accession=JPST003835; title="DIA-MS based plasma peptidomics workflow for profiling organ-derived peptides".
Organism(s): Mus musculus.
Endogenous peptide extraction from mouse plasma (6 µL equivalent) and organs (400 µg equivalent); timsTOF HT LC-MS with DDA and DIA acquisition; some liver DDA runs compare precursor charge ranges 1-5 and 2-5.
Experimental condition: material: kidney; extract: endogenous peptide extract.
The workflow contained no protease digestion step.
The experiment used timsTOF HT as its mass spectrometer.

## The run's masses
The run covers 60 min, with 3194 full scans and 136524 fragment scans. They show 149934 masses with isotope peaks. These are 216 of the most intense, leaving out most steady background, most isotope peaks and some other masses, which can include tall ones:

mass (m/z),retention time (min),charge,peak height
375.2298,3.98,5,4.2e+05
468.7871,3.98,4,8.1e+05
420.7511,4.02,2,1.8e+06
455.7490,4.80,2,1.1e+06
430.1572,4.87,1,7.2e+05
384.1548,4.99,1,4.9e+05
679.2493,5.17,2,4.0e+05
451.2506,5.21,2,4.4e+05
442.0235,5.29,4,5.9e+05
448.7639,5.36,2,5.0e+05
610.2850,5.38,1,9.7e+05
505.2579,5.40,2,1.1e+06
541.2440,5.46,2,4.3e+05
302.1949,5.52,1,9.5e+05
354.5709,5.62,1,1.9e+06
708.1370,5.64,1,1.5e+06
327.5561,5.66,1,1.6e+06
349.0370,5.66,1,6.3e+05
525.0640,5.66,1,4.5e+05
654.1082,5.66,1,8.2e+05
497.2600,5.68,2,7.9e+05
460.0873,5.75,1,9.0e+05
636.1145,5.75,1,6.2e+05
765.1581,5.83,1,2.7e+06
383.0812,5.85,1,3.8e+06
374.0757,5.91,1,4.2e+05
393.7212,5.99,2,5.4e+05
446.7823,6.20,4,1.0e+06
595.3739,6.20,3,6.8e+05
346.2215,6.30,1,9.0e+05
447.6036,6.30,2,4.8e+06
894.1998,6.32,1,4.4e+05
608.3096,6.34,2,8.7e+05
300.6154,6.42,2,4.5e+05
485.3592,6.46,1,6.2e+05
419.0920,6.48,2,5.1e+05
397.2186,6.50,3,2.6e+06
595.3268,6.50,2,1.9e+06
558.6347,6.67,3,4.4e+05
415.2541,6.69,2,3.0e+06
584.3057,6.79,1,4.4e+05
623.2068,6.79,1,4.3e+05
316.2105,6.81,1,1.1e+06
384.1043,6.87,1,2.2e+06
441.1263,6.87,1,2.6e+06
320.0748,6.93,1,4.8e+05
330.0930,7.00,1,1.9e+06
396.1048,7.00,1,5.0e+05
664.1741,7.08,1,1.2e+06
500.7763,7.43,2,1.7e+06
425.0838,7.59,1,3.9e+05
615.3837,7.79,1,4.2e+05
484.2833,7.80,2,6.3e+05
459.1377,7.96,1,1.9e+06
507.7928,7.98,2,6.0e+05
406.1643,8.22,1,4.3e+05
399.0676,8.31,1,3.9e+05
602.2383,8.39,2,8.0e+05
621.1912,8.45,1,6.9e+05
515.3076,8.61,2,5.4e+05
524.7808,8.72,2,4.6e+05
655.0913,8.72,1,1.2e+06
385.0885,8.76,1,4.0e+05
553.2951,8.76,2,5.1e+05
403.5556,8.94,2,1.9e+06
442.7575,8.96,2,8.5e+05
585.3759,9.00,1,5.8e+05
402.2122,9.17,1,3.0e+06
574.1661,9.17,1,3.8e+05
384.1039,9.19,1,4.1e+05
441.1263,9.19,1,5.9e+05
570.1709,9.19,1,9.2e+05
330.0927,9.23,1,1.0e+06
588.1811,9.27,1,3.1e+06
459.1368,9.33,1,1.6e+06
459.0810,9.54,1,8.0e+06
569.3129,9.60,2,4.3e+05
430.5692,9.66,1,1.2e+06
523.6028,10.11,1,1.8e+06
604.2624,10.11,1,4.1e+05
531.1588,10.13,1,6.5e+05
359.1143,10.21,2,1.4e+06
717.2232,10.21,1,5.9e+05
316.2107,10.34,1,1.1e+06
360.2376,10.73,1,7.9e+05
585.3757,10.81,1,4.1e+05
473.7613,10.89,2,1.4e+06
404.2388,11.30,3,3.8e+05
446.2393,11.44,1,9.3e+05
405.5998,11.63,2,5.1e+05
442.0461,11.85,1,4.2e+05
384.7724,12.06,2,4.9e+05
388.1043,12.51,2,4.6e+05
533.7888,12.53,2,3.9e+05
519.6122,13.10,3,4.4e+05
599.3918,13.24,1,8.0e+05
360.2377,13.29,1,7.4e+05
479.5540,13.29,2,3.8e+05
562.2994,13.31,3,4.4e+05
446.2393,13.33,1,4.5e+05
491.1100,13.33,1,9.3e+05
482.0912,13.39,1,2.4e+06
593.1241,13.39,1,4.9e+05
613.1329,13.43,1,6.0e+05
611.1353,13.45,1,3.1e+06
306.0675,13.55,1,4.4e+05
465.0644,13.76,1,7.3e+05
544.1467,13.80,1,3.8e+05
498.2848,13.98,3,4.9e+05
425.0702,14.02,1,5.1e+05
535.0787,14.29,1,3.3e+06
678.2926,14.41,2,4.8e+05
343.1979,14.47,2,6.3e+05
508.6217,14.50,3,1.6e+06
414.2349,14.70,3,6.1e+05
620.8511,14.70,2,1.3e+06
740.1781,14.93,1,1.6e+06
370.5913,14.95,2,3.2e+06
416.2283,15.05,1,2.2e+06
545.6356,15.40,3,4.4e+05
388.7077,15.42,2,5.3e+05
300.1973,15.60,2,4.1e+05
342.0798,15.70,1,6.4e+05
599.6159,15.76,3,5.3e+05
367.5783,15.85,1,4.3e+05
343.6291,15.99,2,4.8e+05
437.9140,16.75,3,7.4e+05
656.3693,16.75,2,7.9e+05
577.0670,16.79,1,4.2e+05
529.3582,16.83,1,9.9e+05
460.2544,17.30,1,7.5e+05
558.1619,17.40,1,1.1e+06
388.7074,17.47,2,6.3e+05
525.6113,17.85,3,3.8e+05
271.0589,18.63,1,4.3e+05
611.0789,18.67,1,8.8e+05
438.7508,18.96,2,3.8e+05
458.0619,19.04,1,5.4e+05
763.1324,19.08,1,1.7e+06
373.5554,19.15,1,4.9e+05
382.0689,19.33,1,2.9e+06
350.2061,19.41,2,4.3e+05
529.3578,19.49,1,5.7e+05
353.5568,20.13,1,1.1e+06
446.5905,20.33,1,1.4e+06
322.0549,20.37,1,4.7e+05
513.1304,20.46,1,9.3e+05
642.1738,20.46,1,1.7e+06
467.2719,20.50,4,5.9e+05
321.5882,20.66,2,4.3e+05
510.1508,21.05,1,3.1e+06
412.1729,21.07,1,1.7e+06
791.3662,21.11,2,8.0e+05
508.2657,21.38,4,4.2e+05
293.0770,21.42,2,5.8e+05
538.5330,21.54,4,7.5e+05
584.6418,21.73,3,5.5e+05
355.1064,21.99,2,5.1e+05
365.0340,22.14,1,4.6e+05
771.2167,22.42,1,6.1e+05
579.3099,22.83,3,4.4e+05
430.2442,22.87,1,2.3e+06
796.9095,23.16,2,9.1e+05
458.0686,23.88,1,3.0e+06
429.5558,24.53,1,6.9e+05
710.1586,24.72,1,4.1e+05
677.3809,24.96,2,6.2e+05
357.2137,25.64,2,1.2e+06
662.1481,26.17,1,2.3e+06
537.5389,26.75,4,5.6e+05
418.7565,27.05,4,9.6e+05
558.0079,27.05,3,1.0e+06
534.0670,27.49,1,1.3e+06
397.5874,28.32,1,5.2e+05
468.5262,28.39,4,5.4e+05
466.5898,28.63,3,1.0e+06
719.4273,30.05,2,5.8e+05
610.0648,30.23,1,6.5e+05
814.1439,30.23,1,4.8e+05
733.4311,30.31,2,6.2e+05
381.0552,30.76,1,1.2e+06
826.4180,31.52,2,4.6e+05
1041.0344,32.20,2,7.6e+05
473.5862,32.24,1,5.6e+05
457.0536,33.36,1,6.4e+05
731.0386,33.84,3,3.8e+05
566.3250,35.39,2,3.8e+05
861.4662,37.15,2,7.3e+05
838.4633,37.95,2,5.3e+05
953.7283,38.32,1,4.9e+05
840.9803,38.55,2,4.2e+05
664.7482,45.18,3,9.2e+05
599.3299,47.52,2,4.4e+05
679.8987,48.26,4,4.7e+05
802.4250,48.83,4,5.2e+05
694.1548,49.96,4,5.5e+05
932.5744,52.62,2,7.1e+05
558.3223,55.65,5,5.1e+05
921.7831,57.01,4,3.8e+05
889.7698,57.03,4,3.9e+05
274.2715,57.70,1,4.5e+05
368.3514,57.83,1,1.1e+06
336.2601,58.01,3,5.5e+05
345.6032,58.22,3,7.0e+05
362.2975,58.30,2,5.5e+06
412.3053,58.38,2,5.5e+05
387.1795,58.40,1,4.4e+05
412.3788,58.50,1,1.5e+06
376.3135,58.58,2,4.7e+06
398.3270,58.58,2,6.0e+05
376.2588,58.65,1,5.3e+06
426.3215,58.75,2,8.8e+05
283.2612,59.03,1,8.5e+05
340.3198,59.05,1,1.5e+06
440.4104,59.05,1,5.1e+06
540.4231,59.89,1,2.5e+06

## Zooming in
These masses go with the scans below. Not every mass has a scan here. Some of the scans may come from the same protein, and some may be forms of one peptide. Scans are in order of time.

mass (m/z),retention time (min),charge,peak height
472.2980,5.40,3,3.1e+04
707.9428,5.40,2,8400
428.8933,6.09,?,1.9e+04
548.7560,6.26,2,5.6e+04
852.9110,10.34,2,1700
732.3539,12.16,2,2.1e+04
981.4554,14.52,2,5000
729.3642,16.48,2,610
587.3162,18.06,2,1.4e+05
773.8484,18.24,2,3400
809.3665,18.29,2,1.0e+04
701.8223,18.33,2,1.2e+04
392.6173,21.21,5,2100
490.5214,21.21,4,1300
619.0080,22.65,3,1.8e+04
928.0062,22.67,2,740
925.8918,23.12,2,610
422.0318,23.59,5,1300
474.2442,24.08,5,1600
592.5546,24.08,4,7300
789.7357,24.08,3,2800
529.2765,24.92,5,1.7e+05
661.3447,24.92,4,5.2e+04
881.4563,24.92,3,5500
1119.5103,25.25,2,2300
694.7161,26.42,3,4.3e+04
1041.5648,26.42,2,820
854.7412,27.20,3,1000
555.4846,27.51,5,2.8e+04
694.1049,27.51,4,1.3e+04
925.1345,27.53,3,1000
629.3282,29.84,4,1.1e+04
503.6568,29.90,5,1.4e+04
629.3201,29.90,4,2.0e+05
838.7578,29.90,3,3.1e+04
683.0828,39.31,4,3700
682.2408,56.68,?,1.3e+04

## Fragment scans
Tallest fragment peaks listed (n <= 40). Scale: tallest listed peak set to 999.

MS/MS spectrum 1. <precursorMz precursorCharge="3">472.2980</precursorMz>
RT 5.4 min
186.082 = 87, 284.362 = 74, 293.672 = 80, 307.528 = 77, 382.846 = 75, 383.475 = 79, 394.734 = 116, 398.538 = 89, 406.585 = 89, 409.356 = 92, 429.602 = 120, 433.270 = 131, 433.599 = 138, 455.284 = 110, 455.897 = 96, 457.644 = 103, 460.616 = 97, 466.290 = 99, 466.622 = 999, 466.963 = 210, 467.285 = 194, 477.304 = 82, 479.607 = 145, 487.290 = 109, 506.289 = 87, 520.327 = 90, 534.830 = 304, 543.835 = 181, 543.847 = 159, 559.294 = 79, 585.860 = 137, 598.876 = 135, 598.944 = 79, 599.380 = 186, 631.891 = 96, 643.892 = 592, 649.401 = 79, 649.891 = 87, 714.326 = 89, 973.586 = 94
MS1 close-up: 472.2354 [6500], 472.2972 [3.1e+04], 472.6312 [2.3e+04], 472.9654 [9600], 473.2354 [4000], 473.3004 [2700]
Marked peaks: y(7)^2 394.734, precursor-18^3 466.290, precursor-17^3 466.622, y(9)^2 487.290, b(10)^2 534.830, y(10)^2 543.835, b(11)^2 598.876, b(11)^2 M+1 599.380, y(12)^2 643.892, b(12)^2 649.401, y(9) 973.586
Proposed peptides:
* KSLIGKKGQQKTV [99%]
Protein: Histone H2A.Z (H2az1, P0C0S6)

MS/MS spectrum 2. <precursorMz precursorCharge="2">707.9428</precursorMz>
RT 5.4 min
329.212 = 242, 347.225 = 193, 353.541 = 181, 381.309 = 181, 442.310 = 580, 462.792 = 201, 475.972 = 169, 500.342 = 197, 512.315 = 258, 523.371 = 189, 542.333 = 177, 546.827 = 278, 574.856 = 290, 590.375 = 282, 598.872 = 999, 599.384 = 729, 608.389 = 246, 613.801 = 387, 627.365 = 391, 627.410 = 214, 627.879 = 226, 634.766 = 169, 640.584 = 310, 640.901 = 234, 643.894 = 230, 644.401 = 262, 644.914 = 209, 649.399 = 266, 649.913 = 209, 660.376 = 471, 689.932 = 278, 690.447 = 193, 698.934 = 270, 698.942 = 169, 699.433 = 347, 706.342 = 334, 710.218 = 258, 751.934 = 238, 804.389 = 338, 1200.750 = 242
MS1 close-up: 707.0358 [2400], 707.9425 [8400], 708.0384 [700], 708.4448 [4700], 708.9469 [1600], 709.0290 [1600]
Same neutral mass as scan 1, in a different charge state and at about the same time. Shared peaks include that scan's b(11)^2, b(12)^2 and y(12)^2.
Marked peaks: b(3) 329.212, y(3) 347.225, b(4) 442.310, b(11)-17^2 590.375, b(11)^2 598.872, b(6) 627.410, y(12)^2 643.894, y(12)^2 M+1 644.401, b(12)^2 649.399, y(6) 660.376, precursor-18^2 698.934, precursor-17^2 699.433
Proposed peptides:
* KSLIGKKGQQKTV [95%]
Protein: Histone H2A.Z (H2az1, P0C0S6)

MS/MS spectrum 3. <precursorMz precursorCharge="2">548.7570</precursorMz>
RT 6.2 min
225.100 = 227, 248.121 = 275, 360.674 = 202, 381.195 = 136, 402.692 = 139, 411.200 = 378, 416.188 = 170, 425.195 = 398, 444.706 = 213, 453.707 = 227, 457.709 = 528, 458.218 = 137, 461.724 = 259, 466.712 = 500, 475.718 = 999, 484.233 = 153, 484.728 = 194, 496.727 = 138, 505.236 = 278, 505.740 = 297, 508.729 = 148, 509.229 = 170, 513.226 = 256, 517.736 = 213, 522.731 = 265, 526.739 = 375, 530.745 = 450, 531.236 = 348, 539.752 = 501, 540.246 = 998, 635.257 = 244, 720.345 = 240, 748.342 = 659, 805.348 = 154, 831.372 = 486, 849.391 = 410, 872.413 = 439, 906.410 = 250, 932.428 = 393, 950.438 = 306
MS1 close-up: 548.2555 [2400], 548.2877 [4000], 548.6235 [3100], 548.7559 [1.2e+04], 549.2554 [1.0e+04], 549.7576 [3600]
Marked peaks: b(2) 225.100, y(2) 248.121, b(7)-18^2 416.188, b(7)^2 425.195, b(8)-18^2 466.712, b(8)^2 475.718, precursor-18^2 539.752, precursor-17^2 540.246, a(6) 720.345, b(6) 748.342, b(7)-18 831.372, b(7) 849.391, y(7) 872.413, b(8)-18 932.428, b(8) 950.438
Proposed peptides:
* HSM[+15.9949]FKTTTQ [55%]
Protein: steroid 11beta-monooxygenase (Cyp11b1, Q3TG86), if the peptide is right

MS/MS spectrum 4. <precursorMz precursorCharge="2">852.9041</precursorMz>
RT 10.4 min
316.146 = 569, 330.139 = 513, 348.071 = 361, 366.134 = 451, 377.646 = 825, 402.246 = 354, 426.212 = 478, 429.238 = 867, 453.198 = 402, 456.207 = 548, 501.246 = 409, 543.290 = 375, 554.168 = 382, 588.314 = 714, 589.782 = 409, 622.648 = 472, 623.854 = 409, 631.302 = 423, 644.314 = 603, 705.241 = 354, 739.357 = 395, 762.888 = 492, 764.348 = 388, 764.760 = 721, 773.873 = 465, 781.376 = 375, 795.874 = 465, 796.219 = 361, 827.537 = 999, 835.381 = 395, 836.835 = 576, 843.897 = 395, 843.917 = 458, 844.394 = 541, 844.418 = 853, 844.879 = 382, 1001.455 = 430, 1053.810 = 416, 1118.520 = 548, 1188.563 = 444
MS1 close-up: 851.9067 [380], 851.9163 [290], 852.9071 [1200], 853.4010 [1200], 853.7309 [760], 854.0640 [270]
Marked peaks: b(3) 316.146, b(4) 429.238, precursor-18^2 843.897, precursor-17^2 844.394, y(12) 1118.520, b(13) 1188.563
Proposed peptides:
* ISDLSANSGGSAKGTENP [60%]
Protein: Sodium/potassium-transporting ATPase subunit gamma (Fxyd2, Q04646), if the peptide is right

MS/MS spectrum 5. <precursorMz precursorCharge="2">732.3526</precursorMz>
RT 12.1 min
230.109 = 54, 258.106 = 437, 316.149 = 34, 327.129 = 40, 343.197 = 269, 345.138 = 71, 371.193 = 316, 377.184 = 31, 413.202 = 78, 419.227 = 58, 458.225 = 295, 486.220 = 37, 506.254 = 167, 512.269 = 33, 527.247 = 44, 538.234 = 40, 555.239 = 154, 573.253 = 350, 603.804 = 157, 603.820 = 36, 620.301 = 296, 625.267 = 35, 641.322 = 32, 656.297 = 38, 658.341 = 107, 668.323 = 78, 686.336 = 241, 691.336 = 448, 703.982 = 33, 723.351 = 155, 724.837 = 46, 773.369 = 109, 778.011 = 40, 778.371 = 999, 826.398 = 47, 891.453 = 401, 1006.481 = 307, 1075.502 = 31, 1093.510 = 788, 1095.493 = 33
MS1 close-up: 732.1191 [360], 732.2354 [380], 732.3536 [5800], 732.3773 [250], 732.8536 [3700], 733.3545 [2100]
Marked peaks: b(3) 258.106, int(ISD) 316.149, a(4) 343.197, b(4) 371.193, y(5) 419.227, b(5) 458.225, y(6) 506.254, b(6)-18 555.239, b(6) 573.253, y(13)^2 603.804, y(7) 620.301, a(7) 658.341, y(14)^2 668.323, b(7) 686.336, y(8) 691.336, precursor-18^2 723.351, b(8) 773.369, y(9) 778.371, b(9)-18 826.398, y(10) 891.453, y(11) 1006.481, y(12)-18 1075.502, y(12) 1093.510
Proposed peptides:
* AGEISDLSANSGGSAK [99%]
Protein: Sodium/potassium-transporting ATPase subunit gamma (Fxyd2, Q04646)

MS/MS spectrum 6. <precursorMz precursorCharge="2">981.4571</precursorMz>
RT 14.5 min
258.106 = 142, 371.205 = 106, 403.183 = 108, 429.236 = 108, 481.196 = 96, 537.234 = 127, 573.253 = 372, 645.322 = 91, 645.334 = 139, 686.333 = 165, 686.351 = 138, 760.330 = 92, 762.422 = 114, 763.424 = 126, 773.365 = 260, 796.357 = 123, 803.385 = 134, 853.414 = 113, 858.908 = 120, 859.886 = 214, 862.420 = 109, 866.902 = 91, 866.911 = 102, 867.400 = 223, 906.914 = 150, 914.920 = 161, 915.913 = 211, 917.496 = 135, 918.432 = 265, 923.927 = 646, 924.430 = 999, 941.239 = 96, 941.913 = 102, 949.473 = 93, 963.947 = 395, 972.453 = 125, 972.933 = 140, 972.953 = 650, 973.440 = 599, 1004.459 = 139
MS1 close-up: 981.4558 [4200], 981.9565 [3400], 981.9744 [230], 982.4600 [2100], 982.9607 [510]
Relative to scan 5, the neutral mass is about 498.21 Da heavier. Recurring here: scan 5's b(3), b(6), b(7) and b(8). Moved by the same mass: that scan's y(6) to 1004.459 (y(11) here).
Marked peaks: b(3) 258.106, int(SDLS) 403.183, int(ISDL) 429.236, b(6) 573.253, y(6) 645.322, b(7) 686.333, b(8) 773.365, y(17)^2 796.357, y(8) 803.385, b(19)^2 866.902, b(20)-18^2 914.920, b(20)^2 923.927, b(20)^2 M+1 924.430, precursor-18^2 972.453, precursor-17^2 972.933, y(11) 1004.459
Proposed peptides:
* AGEISDLSANSGGSAKGTENP [99%]
Protein: Sodium/potassium-transporting ATPase subunit gamma (Fxyd2, Q04646)

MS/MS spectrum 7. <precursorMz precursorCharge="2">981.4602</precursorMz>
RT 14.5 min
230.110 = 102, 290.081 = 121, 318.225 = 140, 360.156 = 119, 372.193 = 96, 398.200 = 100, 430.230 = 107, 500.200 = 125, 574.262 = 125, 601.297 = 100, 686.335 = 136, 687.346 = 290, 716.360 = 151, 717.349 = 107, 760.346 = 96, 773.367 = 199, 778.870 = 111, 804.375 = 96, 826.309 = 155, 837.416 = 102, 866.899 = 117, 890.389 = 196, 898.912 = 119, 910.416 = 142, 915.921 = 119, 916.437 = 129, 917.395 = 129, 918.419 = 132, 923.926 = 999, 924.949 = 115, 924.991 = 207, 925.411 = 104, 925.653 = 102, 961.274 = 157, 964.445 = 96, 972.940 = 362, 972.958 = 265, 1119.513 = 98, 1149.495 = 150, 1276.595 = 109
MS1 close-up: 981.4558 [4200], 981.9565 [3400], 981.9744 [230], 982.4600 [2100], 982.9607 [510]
Same precursor as scan 6 and at about the same time. Recurring here: scan 6's b(7), b(8), b(19)^2 and b(20)^2.
Marked peaks: y(2) 230.110, y(5)-17 500.200, b(7) 686.335, y(7) 716.360, b(8) 773.367, b(19)^2 866.899, b(20)^2 923.926, precursor-17^2 972.940, y(14) 1276.595
Proposed peptides:
* AGEISDLSANSGGSAKGTENP [90%]
Protein: Sodium/potassium-transporting ATPase subunit gamma (Fxyd2, Q04646)

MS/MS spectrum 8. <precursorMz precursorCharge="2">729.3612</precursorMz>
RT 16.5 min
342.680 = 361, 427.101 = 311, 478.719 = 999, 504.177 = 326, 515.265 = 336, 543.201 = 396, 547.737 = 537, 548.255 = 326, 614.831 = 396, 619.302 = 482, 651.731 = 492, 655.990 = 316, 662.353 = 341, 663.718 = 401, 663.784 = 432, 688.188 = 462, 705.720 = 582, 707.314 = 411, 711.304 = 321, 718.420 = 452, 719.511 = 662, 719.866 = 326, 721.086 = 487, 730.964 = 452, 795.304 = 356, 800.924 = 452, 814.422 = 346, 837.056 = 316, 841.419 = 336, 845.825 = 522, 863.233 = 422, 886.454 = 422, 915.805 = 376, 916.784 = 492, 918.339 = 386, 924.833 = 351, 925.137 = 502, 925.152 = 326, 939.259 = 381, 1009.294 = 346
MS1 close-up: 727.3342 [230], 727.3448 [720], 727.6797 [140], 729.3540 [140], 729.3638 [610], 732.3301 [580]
Marked peaks: b(6) 543.201, y(12)^2 614.831
Proposed peptides:
* GDGPESTVSADPVVK [60%]
Protein: WASH complex subunit 4 (Washc4, Q3UMB9), if the peptide is right

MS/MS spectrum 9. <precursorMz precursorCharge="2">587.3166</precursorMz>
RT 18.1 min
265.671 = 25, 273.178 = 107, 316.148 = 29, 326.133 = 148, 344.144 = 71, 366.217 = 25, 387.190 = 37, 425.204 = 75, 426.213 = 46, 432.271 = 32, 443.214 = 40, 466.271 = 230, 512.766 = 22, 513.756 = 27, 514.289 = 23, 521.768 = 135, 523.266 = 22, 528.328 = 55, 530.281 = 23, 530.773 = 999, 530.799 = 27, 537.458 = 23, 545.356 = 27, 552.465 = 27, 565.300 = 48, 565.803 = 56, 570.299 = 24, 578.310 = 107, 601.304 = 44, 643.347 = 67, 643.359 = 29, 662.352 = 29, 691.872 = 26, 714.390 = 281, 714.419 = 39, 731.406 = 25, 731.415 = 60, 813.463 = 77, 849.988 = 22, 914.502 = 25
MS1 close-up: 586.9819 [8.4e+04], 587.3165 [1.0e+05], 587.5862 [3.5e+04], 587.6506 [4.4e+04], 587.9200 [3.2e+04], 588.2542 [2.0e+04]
Marked peaks: a(3) 316.148, b(3)-18 326.133, b(3) 344.144, y(6)^2 366.217, int(TVAD) 387.190, b(4)-18 425.204, b(4) 443.214, y(8)^2 466.271, b(9)-18^2 512.766, b(9)^2 521.768, y(4)-17 528.328, y(9)^2 530.799, y(4) 545.356, precursor-18^2 578.310, y(5)-17 643.347, y(6)-17 714.390, y(6) 731.415, y(7)-17 813.463, y(8)-17 914.502
Proposed peptides:
* [+42.0106]-AETVADTRRL [99%]
Protein: Sorting nexin-3 (Snx3, O70492)

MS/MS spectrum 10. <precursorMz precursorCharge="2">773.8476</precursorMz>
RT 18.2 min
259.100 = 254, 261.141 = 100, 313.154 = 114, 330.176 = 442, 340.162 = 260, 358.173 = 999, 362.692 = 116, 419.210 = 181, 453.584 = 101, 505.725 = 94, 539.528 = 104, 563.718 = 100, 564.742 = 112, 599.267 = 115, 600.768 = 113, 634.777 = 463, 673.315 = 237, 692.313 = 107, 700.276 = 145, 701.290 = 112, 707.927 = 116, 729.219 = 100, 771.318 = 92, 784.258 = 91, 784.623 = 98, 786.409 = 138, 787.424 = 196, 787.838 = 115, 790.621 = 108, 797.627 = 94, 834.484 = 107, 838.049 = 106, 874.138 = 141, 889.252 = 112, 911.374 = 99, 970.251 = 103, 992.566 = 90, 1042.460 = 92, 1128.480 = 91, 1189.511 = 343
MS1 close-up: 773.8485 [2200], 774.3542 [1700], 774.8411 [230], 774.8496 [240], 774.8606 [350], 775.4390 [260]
Marked peaks: b(4) 259.100, y(2) 261.141, a(5) 330.176, b(5)-18 340.162, b(5) 358.173, y(4) 419.210, int(PTDEEQ) 700.276, b(10)-18 911.374, b(12) 1128.480, y(11) 1189.511
Proposed peptides:
* SGGGVPTDEEQATGLE [90%]
Protein: Cytochrome c oxidase subunit 5B, mitochondrial (Cox5b, P19536)

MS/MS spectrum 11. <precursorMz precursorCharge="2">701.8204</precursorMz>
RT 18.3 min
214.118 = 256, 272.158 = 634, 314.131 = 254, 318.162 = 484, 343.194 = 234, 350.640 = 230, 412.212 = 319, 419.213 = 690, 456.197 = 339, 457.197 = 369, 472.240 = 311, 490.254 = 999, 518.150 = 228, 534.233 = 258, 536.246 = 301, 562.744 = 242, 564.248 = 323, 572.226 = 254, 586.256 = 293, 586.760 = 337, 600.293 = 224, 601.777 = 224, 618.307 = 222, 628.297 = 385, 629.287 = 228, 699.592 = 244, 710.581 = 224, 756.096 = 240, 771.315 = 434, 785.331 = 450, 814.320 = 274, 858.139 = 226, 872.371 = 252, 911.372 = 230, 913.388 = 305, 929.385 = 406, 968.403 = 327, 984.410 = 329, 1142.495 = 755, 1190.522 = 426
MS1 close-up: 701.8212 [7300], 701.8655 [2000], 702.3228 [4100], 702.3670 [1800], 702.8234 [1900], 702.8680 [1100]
Compared with scan 10, the neutral mass is about 144.05 Da lighter. Shared peaks include that scan's y(4). Moved by the same mass: that scan's b(5) to 214.118 (b(3) here), b(12) to 984.410 (b(10) here).
Marked peaks: b(3) 214.118, int(TGL) 272.158, y(3) 318.162, int(ATGL) 343.194, b(5) 412.212, y(4) 419.213, y(5)-18 472.240, y(5) 490.254, y(6)-18 600.293, y(6) 618.307, b(8) 785.331, b(9) 913.388, b(10) 984.410, b(12) 1142.495
Proposed peptides:
* GGVPTDEEQATGLE [99%]
Protein: Cytochrome c oxidase subunit 5B, mitochondrial (Cox5b, P19536)

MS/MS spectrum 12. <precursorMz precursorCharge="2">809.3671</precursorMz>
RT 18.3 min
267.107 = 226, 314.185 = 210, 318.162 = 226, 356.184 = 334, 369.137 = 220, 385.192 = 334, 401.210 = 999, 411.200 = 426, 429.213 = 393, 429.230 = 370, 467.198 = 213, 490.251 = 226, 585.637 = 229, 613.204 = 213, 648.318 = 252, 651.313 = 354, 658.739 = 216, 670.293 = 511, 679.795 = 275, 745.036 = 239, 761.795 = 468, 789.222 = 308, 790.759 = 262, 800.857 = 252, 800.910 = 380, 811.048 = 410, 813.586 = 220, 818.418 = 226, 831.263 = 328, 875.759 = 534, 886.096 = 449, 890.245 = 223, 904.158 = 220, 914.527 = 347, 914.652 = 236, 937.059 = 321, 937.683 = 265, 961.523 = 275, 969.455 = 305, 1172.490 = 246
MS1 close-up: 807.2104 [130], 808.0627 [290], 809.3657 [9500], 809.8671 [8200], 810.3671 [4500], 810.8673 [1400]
Against scan 11, this peptide measures about 215.09 Da heavier. Recurring here: scan 11's y(3) and y(5). Shifted by that mass: scan 11's b(3) to 429.213 (b(6) here).
Marked peaks: y(3) 318.162, y(4)-18 401.210, b(6)-18 411.200, b(6) 429.213, y(5) 490.251, precursor-17^2 800.857, y(11)-17 1172.490
Proposed peptides:
* ASGGGVPTDEEQATGLE [60%]
Protein: Cytochrome c oxidase subunit 5B, mitochondrial (Cox5b, P19536), if the peptide is right

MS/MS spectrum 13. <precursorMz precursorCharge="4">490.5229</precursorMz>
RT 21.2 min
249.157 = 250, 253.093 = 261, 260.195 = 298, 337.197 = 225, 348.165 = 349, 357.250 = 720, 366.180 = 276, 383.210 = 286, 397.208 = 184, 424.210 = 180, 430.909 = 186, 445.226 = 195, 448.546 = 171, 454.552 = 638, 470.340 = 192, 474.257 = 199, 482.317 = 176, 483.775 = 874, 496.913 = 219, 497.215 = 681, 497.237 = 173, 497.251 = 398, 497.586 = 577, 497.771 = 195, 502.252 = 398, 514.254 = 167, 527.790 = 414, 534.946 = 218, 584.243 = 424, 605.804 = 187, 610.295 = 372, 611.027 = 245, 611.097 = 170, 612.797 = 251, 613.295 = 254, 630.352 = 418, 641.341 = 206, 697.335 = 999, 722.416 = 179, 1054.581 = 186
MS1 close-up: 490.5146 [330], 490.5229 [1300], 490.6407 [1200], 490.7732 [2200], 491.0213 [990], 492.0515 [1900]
Marked peaks: y(2) 260.195, y(3) 357.250, int(HDI) 366.180, b(7)^2 397.208, y(4) 470.340, y(8)^2 483.775, int(PFHD) 497.215, b(13)^3 497.251, b(13)^3 M+1 497.586, b(14)^3 534.946, int(PFHDI) 610.295, b(6) 630.352, y(6) 722.416
Proposed peptides:
* KHVAGHYISPFHDIPLK [90%]
Protein: Inorganic pyrophosphatase 2, mitochondrial (Ppa2, Q91VM9)

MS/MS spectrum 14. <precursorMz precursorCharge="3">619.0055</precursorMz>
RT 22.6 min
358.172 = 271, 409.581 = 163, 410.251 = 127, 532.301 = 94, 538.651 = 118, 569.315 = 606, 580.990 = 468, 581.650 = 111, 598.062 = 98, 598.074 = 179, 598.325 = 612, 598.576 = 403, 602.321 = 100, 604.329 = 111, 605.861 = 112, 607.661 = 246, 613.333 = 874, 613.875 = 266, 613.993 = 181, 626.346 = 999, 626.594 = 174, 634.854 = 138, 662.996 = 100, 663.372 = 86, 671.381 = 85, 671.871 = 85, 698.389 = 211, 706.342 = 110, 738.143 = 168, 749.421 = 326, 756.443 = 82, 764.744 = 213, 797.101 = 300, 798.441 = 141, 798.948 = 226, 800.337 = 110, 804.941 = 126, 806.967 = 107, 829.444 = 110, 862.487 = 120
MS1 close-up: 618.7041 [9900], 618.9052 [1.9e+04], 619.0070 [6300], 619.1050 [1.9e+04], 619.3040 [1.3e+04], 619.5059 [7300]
Marked peaks: y(3) 358.172, y(5)-18 569.315, precursor-17^3 613.333, y(10)^2 613.875, b(11)-17^2 626.346, b(11)^2 634.854, y(11)^2 671.381, y(12)-17^2 698.389, b(13)^2 749.421, y(13)^2 756.443, y(14)-17^2 798.441, y(14)-17^2 M+1 798.948, y(14)^2 806.967, y(15)-18^2 862.487
Proposed peptides:
* [+42.0106]-AETVADTRRLITKPQN [90%]
Protein: Sorting nexin-3 (Snx3, O70492)

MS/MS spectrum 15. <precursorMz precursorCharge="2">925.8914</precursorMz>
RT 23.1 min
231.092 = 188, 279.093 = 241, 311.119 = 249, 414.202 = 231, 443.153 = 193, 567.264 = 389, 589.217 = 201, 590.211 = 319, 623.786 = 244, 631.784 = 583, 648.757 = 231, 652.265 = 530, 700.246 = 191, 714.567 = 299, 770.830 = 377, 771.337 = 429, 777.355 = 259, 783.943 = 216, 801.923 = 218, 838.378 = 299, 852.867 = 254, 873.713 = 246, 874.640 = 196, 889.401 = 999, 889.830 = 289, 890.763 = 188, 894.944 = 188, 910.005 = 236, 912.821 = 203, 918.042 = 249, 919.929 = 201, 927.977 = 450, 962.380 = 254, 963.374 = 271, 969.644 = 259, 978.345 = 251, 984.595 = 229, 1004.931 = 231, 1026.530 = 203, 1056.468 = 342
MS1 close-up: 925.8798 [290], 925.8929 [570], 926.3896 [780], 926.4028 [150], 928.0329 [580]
Marked peaks: y(2) 311.119, b(12)^2 567.264, y(4) 589.217, b(13)^2 631.784, int(PFEYD) 652.265, y(5)-18 700.246, b(15)^2 770.830, b(15)^2 M+1 771.337, b(10) 889.401, y(7) 962.380
Proposed peptides:
* SGGSAKGTENPFEYDYE [90%]
Protein: Sodium/potassium-transporting ATPase subunit gamma (Fxyd2, Q04646)

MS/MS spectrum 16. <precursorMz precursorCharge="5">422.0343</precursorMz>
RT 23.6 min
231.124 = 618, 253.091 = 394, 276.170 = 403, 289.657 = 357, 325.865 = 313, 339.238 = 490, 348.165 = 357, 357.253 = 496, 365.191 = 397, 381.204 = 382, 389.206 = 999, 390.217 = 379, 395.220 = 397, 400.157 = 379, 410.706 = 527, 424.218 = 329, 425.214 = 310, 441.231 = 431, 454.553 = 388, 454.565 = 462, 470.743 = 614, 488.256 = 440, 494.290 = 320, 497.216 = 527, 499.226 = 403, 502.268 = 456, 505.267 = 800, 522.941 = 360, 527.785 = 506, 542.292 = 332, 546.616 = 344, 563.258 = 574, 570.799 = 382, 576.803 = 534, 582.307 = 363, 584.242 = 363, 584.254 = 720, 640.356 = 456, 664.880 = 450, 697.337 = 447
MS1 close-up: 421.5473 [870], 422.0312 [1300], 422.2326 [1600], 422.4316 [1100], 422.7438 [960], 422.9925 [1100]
Marked peaks: b(2) 276.170, y(3)-18 339.238, y(3) 357.253, int(HVAG) 365.191, b(7)^2 389.206, b(3)-18 395.220, int(FHD) 400.157, b(8)^2 470.743, b(4)-18 494.290, int(PFHD) 497.216, b(10)^2 570.799, b(6) 640.356
Proposed peptides:
* FKHVAGHYISPFHDIPLK [90%]
Protein: Inorganic pyrophosphatase 2, mitochondrial (Ppa2, Q91VM9)

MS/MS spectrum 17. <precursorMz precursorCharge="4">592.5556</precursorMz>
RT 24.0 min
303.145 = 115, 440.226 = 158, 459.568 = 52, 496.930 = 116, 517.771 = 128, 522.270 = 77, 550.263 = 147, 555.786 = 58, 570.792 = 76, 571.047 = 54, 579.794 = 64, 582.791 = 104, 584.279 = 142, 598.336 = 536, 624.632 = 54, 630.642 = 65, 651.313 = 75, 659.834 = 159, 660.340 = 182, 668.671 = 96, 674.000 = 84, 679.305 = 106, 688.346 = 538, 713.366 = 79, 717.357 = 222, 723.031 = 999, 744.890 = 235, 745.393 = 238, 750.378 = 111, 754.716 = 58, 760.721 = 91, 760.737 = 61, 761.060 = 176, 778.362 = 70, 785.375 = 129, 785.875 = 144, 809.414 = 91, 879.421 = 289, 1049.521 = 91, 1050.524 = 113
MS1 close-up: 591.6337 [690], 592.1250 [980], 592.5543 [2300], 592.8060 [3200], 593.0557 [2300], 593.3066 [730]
Marked peaks: y(10)^3 440.226, y(12)^3 496.930, int(YRTE) 550.263, y(18)^4 570.792, y(18)^4 M+1 571.047, y(9)-17^2 582.791, int(PRSQD) 584.279, y(4) 598.336, y(10)-17^2 651.313, y(10)^2 659.834, y(10)^2 M+1 660.340, y(16)^3 668.671, y(11)^2 688.346, y(5) 713.366, y(17)^3 723.031, y(12)^2 744.890, y(12)^2 M+1 745.393, b(6) 750.378, y(18)^3 760.721, y(18)^3 M+1 761.060, y(13)^2 809.414, b(7) 879.421, b(9) 1049.521, b(9) M+1 1050.524
Proposed peptides:
* SLYRTEELGHPRSQDYRLF [99%]
Protein: Inorganic pyrophosphatase 2, mitochondrial (Ppa2, Q91VM9)

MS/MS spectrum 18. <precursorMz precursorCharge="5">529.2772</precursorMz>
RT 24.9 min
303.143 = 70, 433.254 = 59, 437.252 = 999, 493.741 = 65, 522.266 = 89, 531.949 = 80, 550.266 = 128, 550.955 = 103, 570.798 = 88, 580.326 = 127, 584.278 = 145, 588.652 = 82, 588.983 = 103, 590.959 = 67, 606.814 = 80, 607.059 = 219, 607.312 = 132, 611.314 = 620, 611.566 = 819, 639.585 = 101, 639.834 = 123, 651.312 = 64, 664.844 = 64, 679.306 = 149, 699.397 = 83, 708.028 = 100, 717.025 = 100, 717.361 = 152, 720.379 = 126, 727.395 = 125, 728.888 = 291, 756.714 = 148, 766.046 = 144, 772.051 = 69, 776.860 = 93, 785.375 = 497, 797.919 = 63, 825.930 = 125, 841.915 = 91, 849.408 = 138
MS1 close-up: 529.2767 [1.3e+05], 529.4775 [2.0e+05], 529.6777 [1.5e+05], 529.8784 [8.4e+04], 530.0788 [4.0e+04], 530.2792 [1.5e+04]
Against scan 17, the neutral mass is about 275.16 Da heavier. Moved by the same mass, divided by the ion's charge: that scan's y(10)^3 to 531.949 (y(12)^3 here), y(11)^2 to 825.930 (y(13)^2 here), y(12)^3 to 588.652 (y(14)^3 here).
Marked peaks: int(LYR) 433.254, y(6)^2 437.252, y(12)^3 531.949, int(YRTE) 550.266, y(13)^3 550.955, int(YRLF) 580.326, int(PRSQD) 584.278, y(14)^3 588.652, y(14)^3 M+1 588.983, b(12)^2 720.379, y(11)^2 728.888, y(13)^2 825.930
Proposed peptides:
* SLYRTEELGHPRSQDYRLFFK [90%]
Protein: Inorganic pyrophosphatase 2, mitochondrial (Ppa2, Q91VM9)

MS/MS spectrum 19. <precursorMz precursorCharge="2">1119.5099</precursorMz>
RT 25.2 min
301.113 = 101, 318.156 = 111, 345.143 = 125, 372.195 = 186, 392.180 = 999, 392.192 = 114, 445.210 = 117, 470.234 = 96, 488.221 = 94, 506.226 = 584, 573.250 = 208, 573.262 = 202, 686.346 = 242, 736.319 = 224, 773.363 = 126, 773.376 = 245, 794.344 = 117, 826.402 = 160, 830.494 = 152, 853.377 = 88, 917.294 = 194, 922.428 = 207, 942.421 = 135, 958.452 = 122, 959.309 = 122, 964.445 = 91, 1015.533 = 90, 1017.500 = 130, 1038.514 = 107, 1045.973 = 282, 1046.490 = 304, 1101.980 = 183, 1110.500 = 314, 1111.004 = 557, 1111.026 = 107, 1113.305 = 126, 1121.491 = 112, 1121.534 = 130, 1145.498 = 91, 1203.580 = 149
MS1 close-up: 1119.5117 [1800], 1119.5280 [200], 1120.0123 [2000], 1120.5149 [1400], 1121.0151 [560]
Relative to scan 6, the neutral mass is about 276.11 Da heavier. Recurring here: that scan's b(6), b(7) and b(8).
Marked peaks: int(TEN) 345.143, y(3) 392.180, y(4)-18 488.221, y(4) 506.226, b(6) 573.250, b(7) 686.346, y(6) 736.319, b(8) 773.363, b(9)-18 826.402, b(10) 958.452, b(22)^2 1045.973, y(21)-18^2 1046.490, precursor-18^2 1110.500, precursor-17^2 1111.004
Proposed peptides:
* AGEISDLSANSGGSAKGTENPFE [90%]
Protein: Sodium/potassium-transporting ATPase subunit gamma (Fxyd2, Q04646)

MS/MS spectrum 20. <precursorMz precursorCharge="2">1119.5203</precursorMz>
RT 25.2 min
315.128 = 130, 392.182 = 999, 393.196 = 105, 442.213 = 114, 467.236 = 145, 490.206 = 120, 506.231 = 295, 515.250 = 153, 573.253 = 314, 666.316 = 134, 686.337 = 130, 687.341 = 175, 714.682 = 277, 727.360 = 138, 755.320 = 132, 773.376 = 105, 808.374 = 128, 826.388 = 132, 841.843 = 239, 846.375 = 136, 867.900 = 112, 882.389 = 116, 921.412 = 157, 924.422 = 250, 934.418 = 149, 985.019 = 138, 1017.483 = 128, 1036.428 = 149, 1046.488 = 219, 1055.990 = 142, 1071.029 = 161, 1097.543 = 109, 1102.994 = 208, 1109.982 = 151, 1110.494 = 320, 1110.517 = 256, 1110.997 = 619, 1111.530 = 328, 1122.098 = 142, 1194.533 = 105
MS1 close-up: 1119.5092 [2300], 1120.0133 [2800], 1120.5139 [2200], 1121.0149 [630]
The same precursor as scan 19 and at about the same time. Shared peaks include that scan's b(6), b(7), b(8), y(3) and y(4).
Marked peaks: y(3) 392.182, y(4) 506.231, b(6) 573.253, b(7) 686.337, b(8) 773.376, b(9)-18 826.388, y(18)-17^2 882.389, y(19)^2 934.418, y(21)-18^2 1046.488, precursor-18^2 1110.517, precursor-17^2 1110.997
Proposed peptides:
* AGEISDLSANSGGSAKGTENPFE [90%]
Protein: Sodium/potassium-transporting ATPase subunit gamma (Fxyd2, Q04646)

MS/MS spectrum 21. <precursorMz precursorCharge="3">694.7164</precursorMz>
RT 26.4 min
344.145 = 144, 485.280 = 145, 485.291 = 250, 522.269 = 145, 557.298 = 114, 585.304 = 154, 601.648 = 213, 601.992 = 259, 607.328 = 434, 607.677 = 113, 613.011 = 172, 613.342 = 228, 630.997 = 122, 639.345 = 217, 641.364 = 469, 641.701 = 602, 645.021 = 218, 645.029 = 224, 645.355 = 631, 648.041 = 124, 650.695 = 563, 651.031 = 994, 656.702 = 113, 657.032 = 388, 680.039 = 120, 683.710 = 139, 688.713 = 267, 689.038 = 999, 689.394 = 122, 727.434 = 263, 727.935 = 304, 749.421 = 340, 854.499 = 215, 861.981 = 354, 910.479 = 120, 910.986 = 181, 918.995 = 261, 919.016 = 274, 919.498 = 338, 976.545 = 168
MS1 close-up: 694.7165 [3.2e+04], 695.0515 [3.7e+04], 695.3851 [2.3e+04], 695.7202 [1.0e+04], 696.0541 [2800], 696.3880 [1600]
Relative to scan 14, this peptide measures about 227.13 Da heavier. Recurring here: that scan's b(13)^2. Moved by the same mass, divided by the ion's charge: scan 14's y(3) to 585.304 (y(5) here), y(10)^2 to 727.434 (y(12)^2 here).
Marked peaks: b(3) 344.145, y(5) 585.304, y(17)^3 657.032, precursor-18^3 688.713, precursor-17^3 689.038, y(12)^2 727.434, y(12)^2 M+1 727.935, b(13)^2 749.421, b(15)^2 861.981, b(16)-17^2 910.479, b(16)-17^2 M+1 910.986, b(16)^2 918.995, b(16)^2 M+1 919.498, y(17)-17^2 976.545
Proposed peptides:
* [+42.0106]-AETVADTRRLITKPQNLN [90%]
Protein: Sorting nexin-3 (Snx3, O70492)

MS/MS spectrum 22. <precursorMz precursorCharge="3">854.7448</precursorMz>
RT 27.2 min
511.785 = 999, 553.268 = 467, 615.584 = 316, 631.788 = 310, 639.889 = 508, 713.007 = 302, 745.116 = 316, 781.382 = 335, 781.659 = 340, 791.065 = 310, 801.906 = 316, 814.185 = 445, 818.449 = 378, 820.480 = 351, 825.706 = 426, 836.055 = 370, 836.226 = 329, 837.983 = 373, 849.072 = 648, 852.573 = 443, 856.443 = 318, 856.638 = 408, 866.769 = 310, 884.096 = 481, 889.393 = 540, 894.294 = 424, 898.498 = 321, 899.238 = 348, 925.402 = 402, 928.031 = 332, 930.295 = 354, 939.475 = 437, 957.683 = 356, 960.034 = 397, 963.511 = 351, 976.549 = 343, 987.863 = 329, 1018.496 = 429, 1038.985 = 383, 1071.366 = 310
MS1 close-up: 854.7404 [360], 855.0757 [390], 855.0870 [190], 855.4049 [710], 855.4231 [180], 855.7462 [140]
Marked peaks: y(9)^2 511.785, b(13)^2 631.788, precursor-17^3 849.072, b(10) 889.393
Proposed peptides:
* SGGSAKGTENPFEYDYETVRKGGL [60%]
Protein: Sodium/potassium-transporting ATPase subunit gamma (Fxyd2, Q04646), if the peptide is right

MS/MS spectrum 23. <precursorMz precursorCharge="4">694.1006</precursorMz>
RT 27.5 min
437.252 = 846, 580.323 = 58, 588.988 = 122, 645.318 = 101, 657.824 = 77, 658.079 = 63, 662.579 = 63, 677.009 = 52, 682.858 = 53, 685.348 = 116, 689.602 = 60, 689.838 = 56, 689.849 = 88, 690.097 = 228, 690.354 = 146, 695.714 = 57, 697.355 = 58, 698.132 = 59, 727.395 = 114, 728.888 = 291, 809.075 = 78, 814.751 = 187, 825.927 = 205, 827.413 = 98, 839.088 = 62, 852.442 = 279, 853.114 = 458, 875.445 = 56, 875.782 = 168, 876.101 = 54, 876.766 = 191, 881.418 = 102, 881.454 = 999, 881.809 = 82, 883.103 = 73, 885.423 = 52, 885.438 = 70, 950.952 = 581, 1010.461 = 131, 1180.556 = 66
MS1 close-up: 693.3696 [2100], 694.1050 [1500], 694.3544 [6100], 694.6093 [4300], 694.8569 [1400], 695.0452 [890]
Relative to scan 18, this peptide measures about 131.02 Da heavier. The peaks in common include that scan's y(6)^2, y(11)^2 and y(13)^2.
Marked peaks: y(6)^2 437.252, int(YRLF) 580.323, precursor-18^4 689.602, precursor-17^4 689.849, precursor-17^4 M+1 690.097, precursor-17^4 M+2 690.354, y(11)^2 728.888, y(19)^3 814.751, y(13)^2 825.927, b(20)^3 827.413, y(20)^3 852.442, b(7) 881.418, y(21)^3 881.454, b(16)^2 950.952, b(8) 1010.461, b(10) 1180.556
Proposed peptides:
* MSLYRTEELGHPRSQDYRLFFK [90%]
Protein: Inorganic pyrophosphatase 2, mitochondrial (Ppa2, Q91VM9)

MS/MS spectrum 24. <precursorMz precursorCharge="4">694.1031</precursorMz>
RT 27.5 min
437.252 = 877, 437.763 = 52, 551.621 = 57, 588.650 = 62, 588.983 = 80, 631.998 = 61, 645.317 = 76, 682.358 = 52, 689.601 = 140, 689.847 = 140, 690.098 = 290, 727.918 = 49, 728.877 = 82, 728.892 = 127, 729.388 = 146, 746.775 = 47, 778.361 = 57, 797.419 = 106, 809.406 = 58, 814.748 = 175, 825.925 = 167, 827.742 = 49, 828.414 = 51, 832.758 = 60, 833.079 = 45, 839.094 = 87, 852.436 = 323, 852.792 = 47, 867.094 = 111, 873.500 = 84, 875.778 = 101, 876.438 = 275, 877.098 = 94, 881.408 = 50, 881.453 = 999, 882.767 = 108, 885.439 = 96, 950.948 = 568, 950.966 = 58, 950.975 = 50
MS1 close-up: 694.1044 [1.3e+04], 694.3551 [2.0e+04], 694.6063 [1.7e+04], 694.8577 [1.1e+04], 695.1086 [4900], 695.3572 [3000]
The same precursor as scan 23 and at about the same time. Recurring here: scan 23's b(7), b(16)^2, y(6)^2, y(11)^2, y(13)^2, y(19)^3, y(20)^3 and y(21)^3.
Marked peaks: y(6)^2 437.252, y(14)^3 588.650, y(14)^3 M+1 588.983, precursor-18^4 689.601, precursor-17^4 689.847, precursor-17^4 M+1 690.098, y(11)^2 728.892, y(11)^2 M+1 729.388, y(12)^2 797.419, y(19)^3 814.748, y(13)^2 825.925, y(20)^3 852.436, y(6) 873.500, b(21)^3 876.438, b(7) 881.408, y(21)^3 881.453, b(16)^2 950.948
Proposed peptides:
* MSLYRTEELGHPRSQDYRLFFK [90%]
Protein: Inorganic pyrophosphatase 2, mitochondrial (Ppa2, Q91VM9)

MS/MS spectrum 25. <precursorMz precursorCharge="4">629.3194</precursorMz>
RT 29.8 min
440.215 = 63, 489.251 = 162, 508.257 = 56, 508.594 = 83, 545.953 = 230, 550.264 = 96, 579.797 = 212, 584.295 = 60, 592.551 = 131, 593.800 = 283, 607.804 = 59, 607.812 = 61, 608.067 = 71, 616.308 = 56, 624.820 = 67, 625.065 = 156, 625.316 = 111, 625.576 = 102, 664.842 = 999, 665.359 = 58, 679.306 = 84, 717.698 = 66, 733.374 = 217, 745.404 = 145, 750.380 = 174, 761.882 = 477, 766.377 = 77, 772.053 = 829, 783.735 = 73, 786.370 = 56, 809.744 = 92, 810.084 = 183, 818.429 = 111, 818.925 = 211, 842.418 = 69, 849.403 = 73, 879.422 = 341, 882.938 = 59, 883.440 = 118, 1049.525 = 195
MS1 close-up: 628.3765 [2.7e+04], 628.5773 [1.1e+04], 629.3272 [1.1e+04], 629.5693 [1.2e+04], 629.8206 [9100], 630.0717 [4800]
Relative to scan 18, this peptide measures about 128.10 Da lighter. Shifted by that mass, divided by the ion's charge: scan 18's y(11)^2 to 664.842 (y(10)^2 here), y(12)^3 to 489.251 (y(11)^3 here), y(13)^2 to 761.882 (y(12)^2 here), y(13)^3 to 508.257 (y(12)^3 here), y(14)^3 to 545.953 (y(13)^3 here).
Marked peaks: b(7)^2 440.215, y(11)^3 489.251, y(12)^3 508.257, y(12)^3 M+1 508.594, y(13)^3 545.953, int(YRTE) 550.264, b(10)^2 593.800, y(9)-17^2 607.804, precursor-18^4 624.820, precursor-17^4 625.065, precursor-17^4 M+1 625.316, y(10)^2 664.842, y(17)^3 717.698, y(11)^2 733.374, y(5) 745.404, b(6) 750.380, y(12)^2 761.882, y(18)^3 772.053, b(19)^3 783.735, y(19)^3 809.744, y(19)^3 M+1 810.084, y(13)^2 818.429, y(13)^2 M+1 818.925, y(6)-18 842.418, b(7) 879.422, y(14)^2 882.938, y(14)^2 M+1 883.440, b(9) 1049.525
Proposed peptides:
* SLYRTEELGHPRSQDYRLFF [99%]
Protein: Inorganic pyrophosphatase 2, mitochondrial (Ppa2, Q91VM9)

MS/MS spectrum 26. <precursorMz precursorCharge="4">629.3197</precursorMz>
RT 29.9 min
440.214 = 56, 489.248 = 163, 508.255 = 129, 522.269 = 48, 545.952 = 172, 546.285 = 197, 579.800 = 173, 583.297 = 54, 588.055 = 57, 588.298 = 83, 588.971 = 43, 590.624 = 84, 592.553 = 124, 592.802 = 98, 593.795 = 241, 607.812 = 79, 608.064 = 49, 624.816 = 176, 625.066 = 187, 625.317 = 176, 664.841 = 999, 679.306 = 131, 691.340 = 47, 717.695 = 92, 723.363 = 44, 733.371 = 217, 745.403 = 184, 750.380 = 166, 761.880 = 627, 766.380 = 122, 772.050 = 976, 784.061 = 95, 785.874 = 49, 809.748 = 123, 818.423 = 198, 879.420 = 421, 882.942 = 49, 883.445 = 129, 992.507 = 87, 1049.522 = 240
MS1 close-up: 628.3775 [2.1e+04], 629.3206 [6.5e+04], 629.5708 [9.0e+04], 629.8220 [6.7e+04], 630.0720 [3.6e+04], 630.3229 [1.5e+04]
The same precursor as scan 25 and at about the same time. Recurring here: that scan's y(12)^2, y(12)^3, y(13)^2, y(13)^3, y(14)^2, y(17)^3, y(18)^3 and y(19)^3.
Marked peaks: b(7)^2 440.214, y(11)^3 489.248, y(12)^3 508.255, y(13)^3 545.952, y(13)^3 M+1 546.285, y(14)^3 588.971, b(15)^3 590.624, b(10)^2 593.795, precursor-18^4 624.816, precursor-17^4 625.066, precursor-17^4 M+1 625.317, y(10)^2 664.841, y(17)^3 717.695, y(11)^2 733.371, y(5) 745.403, b(6) 750.380, y(12)^2 761.880, y(18)^3 772.050, y(19)^3 809.748, y(13)^2 818.423, b(7) 879.420, y(14)^2 882.942, b(8) 992.507, b(9) 1049.522
Proposed peptides:
* SLYRTEELGHPRSQDYRLFF [90%]
Protein: Inorganic pyrophosphatase 2, mitochondrial (Ppa2, Q91VM9)

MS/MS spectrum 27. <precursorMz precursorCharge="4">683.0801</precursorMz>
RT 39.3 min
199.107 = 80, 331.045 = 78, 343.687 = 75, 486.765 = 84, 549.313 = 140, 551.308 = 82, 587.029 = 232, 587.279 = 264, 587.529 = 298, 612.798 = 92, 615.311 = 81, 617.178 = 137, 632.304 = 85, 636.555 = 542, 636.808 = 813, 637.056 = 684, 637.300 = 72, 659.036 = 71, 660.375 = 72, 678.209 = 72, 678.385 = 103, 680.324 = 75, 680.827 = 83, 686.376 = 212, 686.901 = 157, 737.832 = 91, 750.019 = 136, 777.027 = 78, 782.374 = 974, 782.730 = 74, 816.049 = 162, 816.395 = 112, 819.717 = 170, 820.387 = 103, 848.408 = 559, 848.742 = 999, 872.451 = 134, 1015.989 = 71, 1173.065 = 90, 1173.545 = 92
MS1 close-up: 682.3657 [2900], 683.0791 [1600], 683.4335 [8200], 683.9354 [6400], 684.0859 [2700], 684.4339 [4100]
Marked peaks: y(5)^2 343.687, y(4) 549.313, y(9)^2 615.311, y(21)^4 636.555, b(12)^2 636.808, y(5) 686.376, y(18)^3 750.019, y(19)^3 782.374, y(20)^3 816.049, y(21)^3 848.408, y(21)^3 M+1 848.742, y(6) 872.451, y(19)^2 1173.065
Proposed peptides:
* SVPTPSMNKESNVEEEVWHFLRN [90%]
Protein: Inorganic pyrophosphatase 2, mitochondrial (Ppa2, Q91VM9)

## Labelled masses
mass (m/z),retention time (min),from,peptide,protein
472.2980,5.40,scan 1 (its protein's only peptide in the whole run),KSLIGKKGQQKTV,H2az1 (rests on one peptide)
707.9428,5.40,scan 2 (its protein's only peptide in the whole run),KSLIGKKGQQKTV,H2az1 (rests on one peptide)
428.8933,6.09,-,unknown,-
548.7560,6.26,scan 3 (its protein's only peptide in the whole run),HSM[+15.9949]FKTTTQ (uncertain),"Cyp11b1, if the peptide is right (rests on one peptide)"
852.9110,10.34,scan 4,ISDLSANSGGSAKGTENP (uncertain),"Fxyd2, if the peptide is right"
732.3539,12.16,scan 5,AGEISDLSANSGGSAK,Fxyd2
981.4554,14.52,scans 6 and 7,AGEISDLSANSGGSAKGTENP,Fxyd2
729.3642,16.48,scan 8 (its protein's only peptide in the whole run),GDGPESTVSADPVVK (uncertain),"Washc4, if the peptide is right (rests on one peptide)"
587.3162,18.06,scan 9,[+42.0106]-AETVADTRRL,Snx3
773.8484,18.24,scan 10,SGGGVPTDEEQATGLE,Cox5b
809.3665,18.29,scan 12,ASGGGVPTDEEQATGLE (uncertain),"Cox5b, if the peptide is right"
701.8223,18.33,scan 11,GGVPTDEEQATGLE,Cox5b
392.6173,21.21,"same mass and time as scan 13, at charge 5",KHVAGHYISPFHDIPLK,Ppa2
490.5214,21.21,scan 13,KHVAGHYISPFHDIPLK,Ppa2
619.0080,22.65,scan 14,[+42.0106]-AETVADTRRLITKPQN,Snx3
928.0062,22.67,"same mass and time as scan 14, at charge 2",[+42.0106]-AETVADTRRLITKPQN,Snx3
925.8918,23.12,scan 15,SGGSAKGTENPFEYDYE,Fxyd2
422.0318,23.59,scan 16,FKHVAGHYISPFHDIPLK,Ppa2
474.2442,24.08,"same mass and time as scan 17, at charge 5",SLYRTEELGHPRSQDYRLF,Ppa2
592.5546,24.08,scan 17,SLYRTEELGHPRSQDYRLF,Ppa2
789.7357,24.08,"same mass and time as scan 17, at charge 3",SLYRTEELGHPRSQDYRLF,Ppa2
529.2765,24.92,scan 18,SLYRTEELGHPRSQDYRLFFK,Ppa2
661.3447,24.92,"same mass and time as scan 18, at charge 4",SLYRTEELGHPRSQDYRLFFK,Ppa2
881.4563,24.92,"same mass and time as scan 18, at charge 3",SLYRTEELGHPRSQDYRLFFK,Ppa2
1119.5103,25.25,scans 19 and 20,AGEISDLSANSGGSAKGTENPFE,Fxyd2
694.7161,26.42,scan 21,[+42.0106]-AETVADTRRLITKPQNLN,Snx3
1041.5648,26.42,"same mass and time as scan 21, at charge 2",[+42.0106]-AETVADTRRLITKPQNLN,Snx3
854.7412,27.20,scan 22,SGGSAKGTENPFEYDYETVRKGGL (uncertain),"Fxyd2, if the peptide is right"
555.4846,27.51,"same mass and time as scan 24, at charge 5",MSLYRTEELGHPRSQDYRLFFK,Ppa2
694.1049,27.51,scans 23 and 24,MSLYRTEELGHPRSQDYRLFFK,Ppa2
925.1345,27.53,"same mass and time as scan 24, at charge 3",MSLYRTEELGHPRSQDYRLFFK,Ppa2
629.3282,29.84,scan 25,SLYRTEELGHPRSQDYRLFF,Ppa2
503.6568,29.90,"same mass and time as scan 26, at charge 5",SLYRTEELGHPRSQDYRLFF,Ppa2
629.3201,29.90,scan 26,SLYRTEELGHPRSQDYRLFF,Ppa2
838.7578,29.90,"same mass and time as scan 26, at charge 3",SLYRTEELGHPRSQDYRLFF,Ppa2
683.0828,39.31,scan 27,SVPTPSMNKESNVEEEVWHFLRN,Ppa2
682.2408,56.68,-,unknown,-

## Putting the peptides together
- Scans 5, 6, 7, 15, 19 and 20: 4 peptides of Sodium/potassium-transporting ATPase subunit gamma (Fxyd2, Q04646). These scans cover residues 2-28 of its 70 residues. Scans 4 and 22 may belong here too.
- Scans 9, 14 and 21: 3 peptides of Sorting nexin-3 (Snx3, O70492). These scans cover residues 2-19 of its 162 residues.
- Scans 10 and 11: 2 peptides of Cytochrome c oxidase subunit 5B, mitochondrial (Cox5b, P19536). These scans cover residues 32-47 of its 128 residues. Scan 12 may belong here too.
- Scans 13, 16, 17, 18, 23, 24, 25, 26 and 27: 7 peptides of Inorganic pyrophosphatase 2, mitochondrial (Ppa2, Q91VM9). These scans cover residues 27-64 and 308-330 of its 330 residues.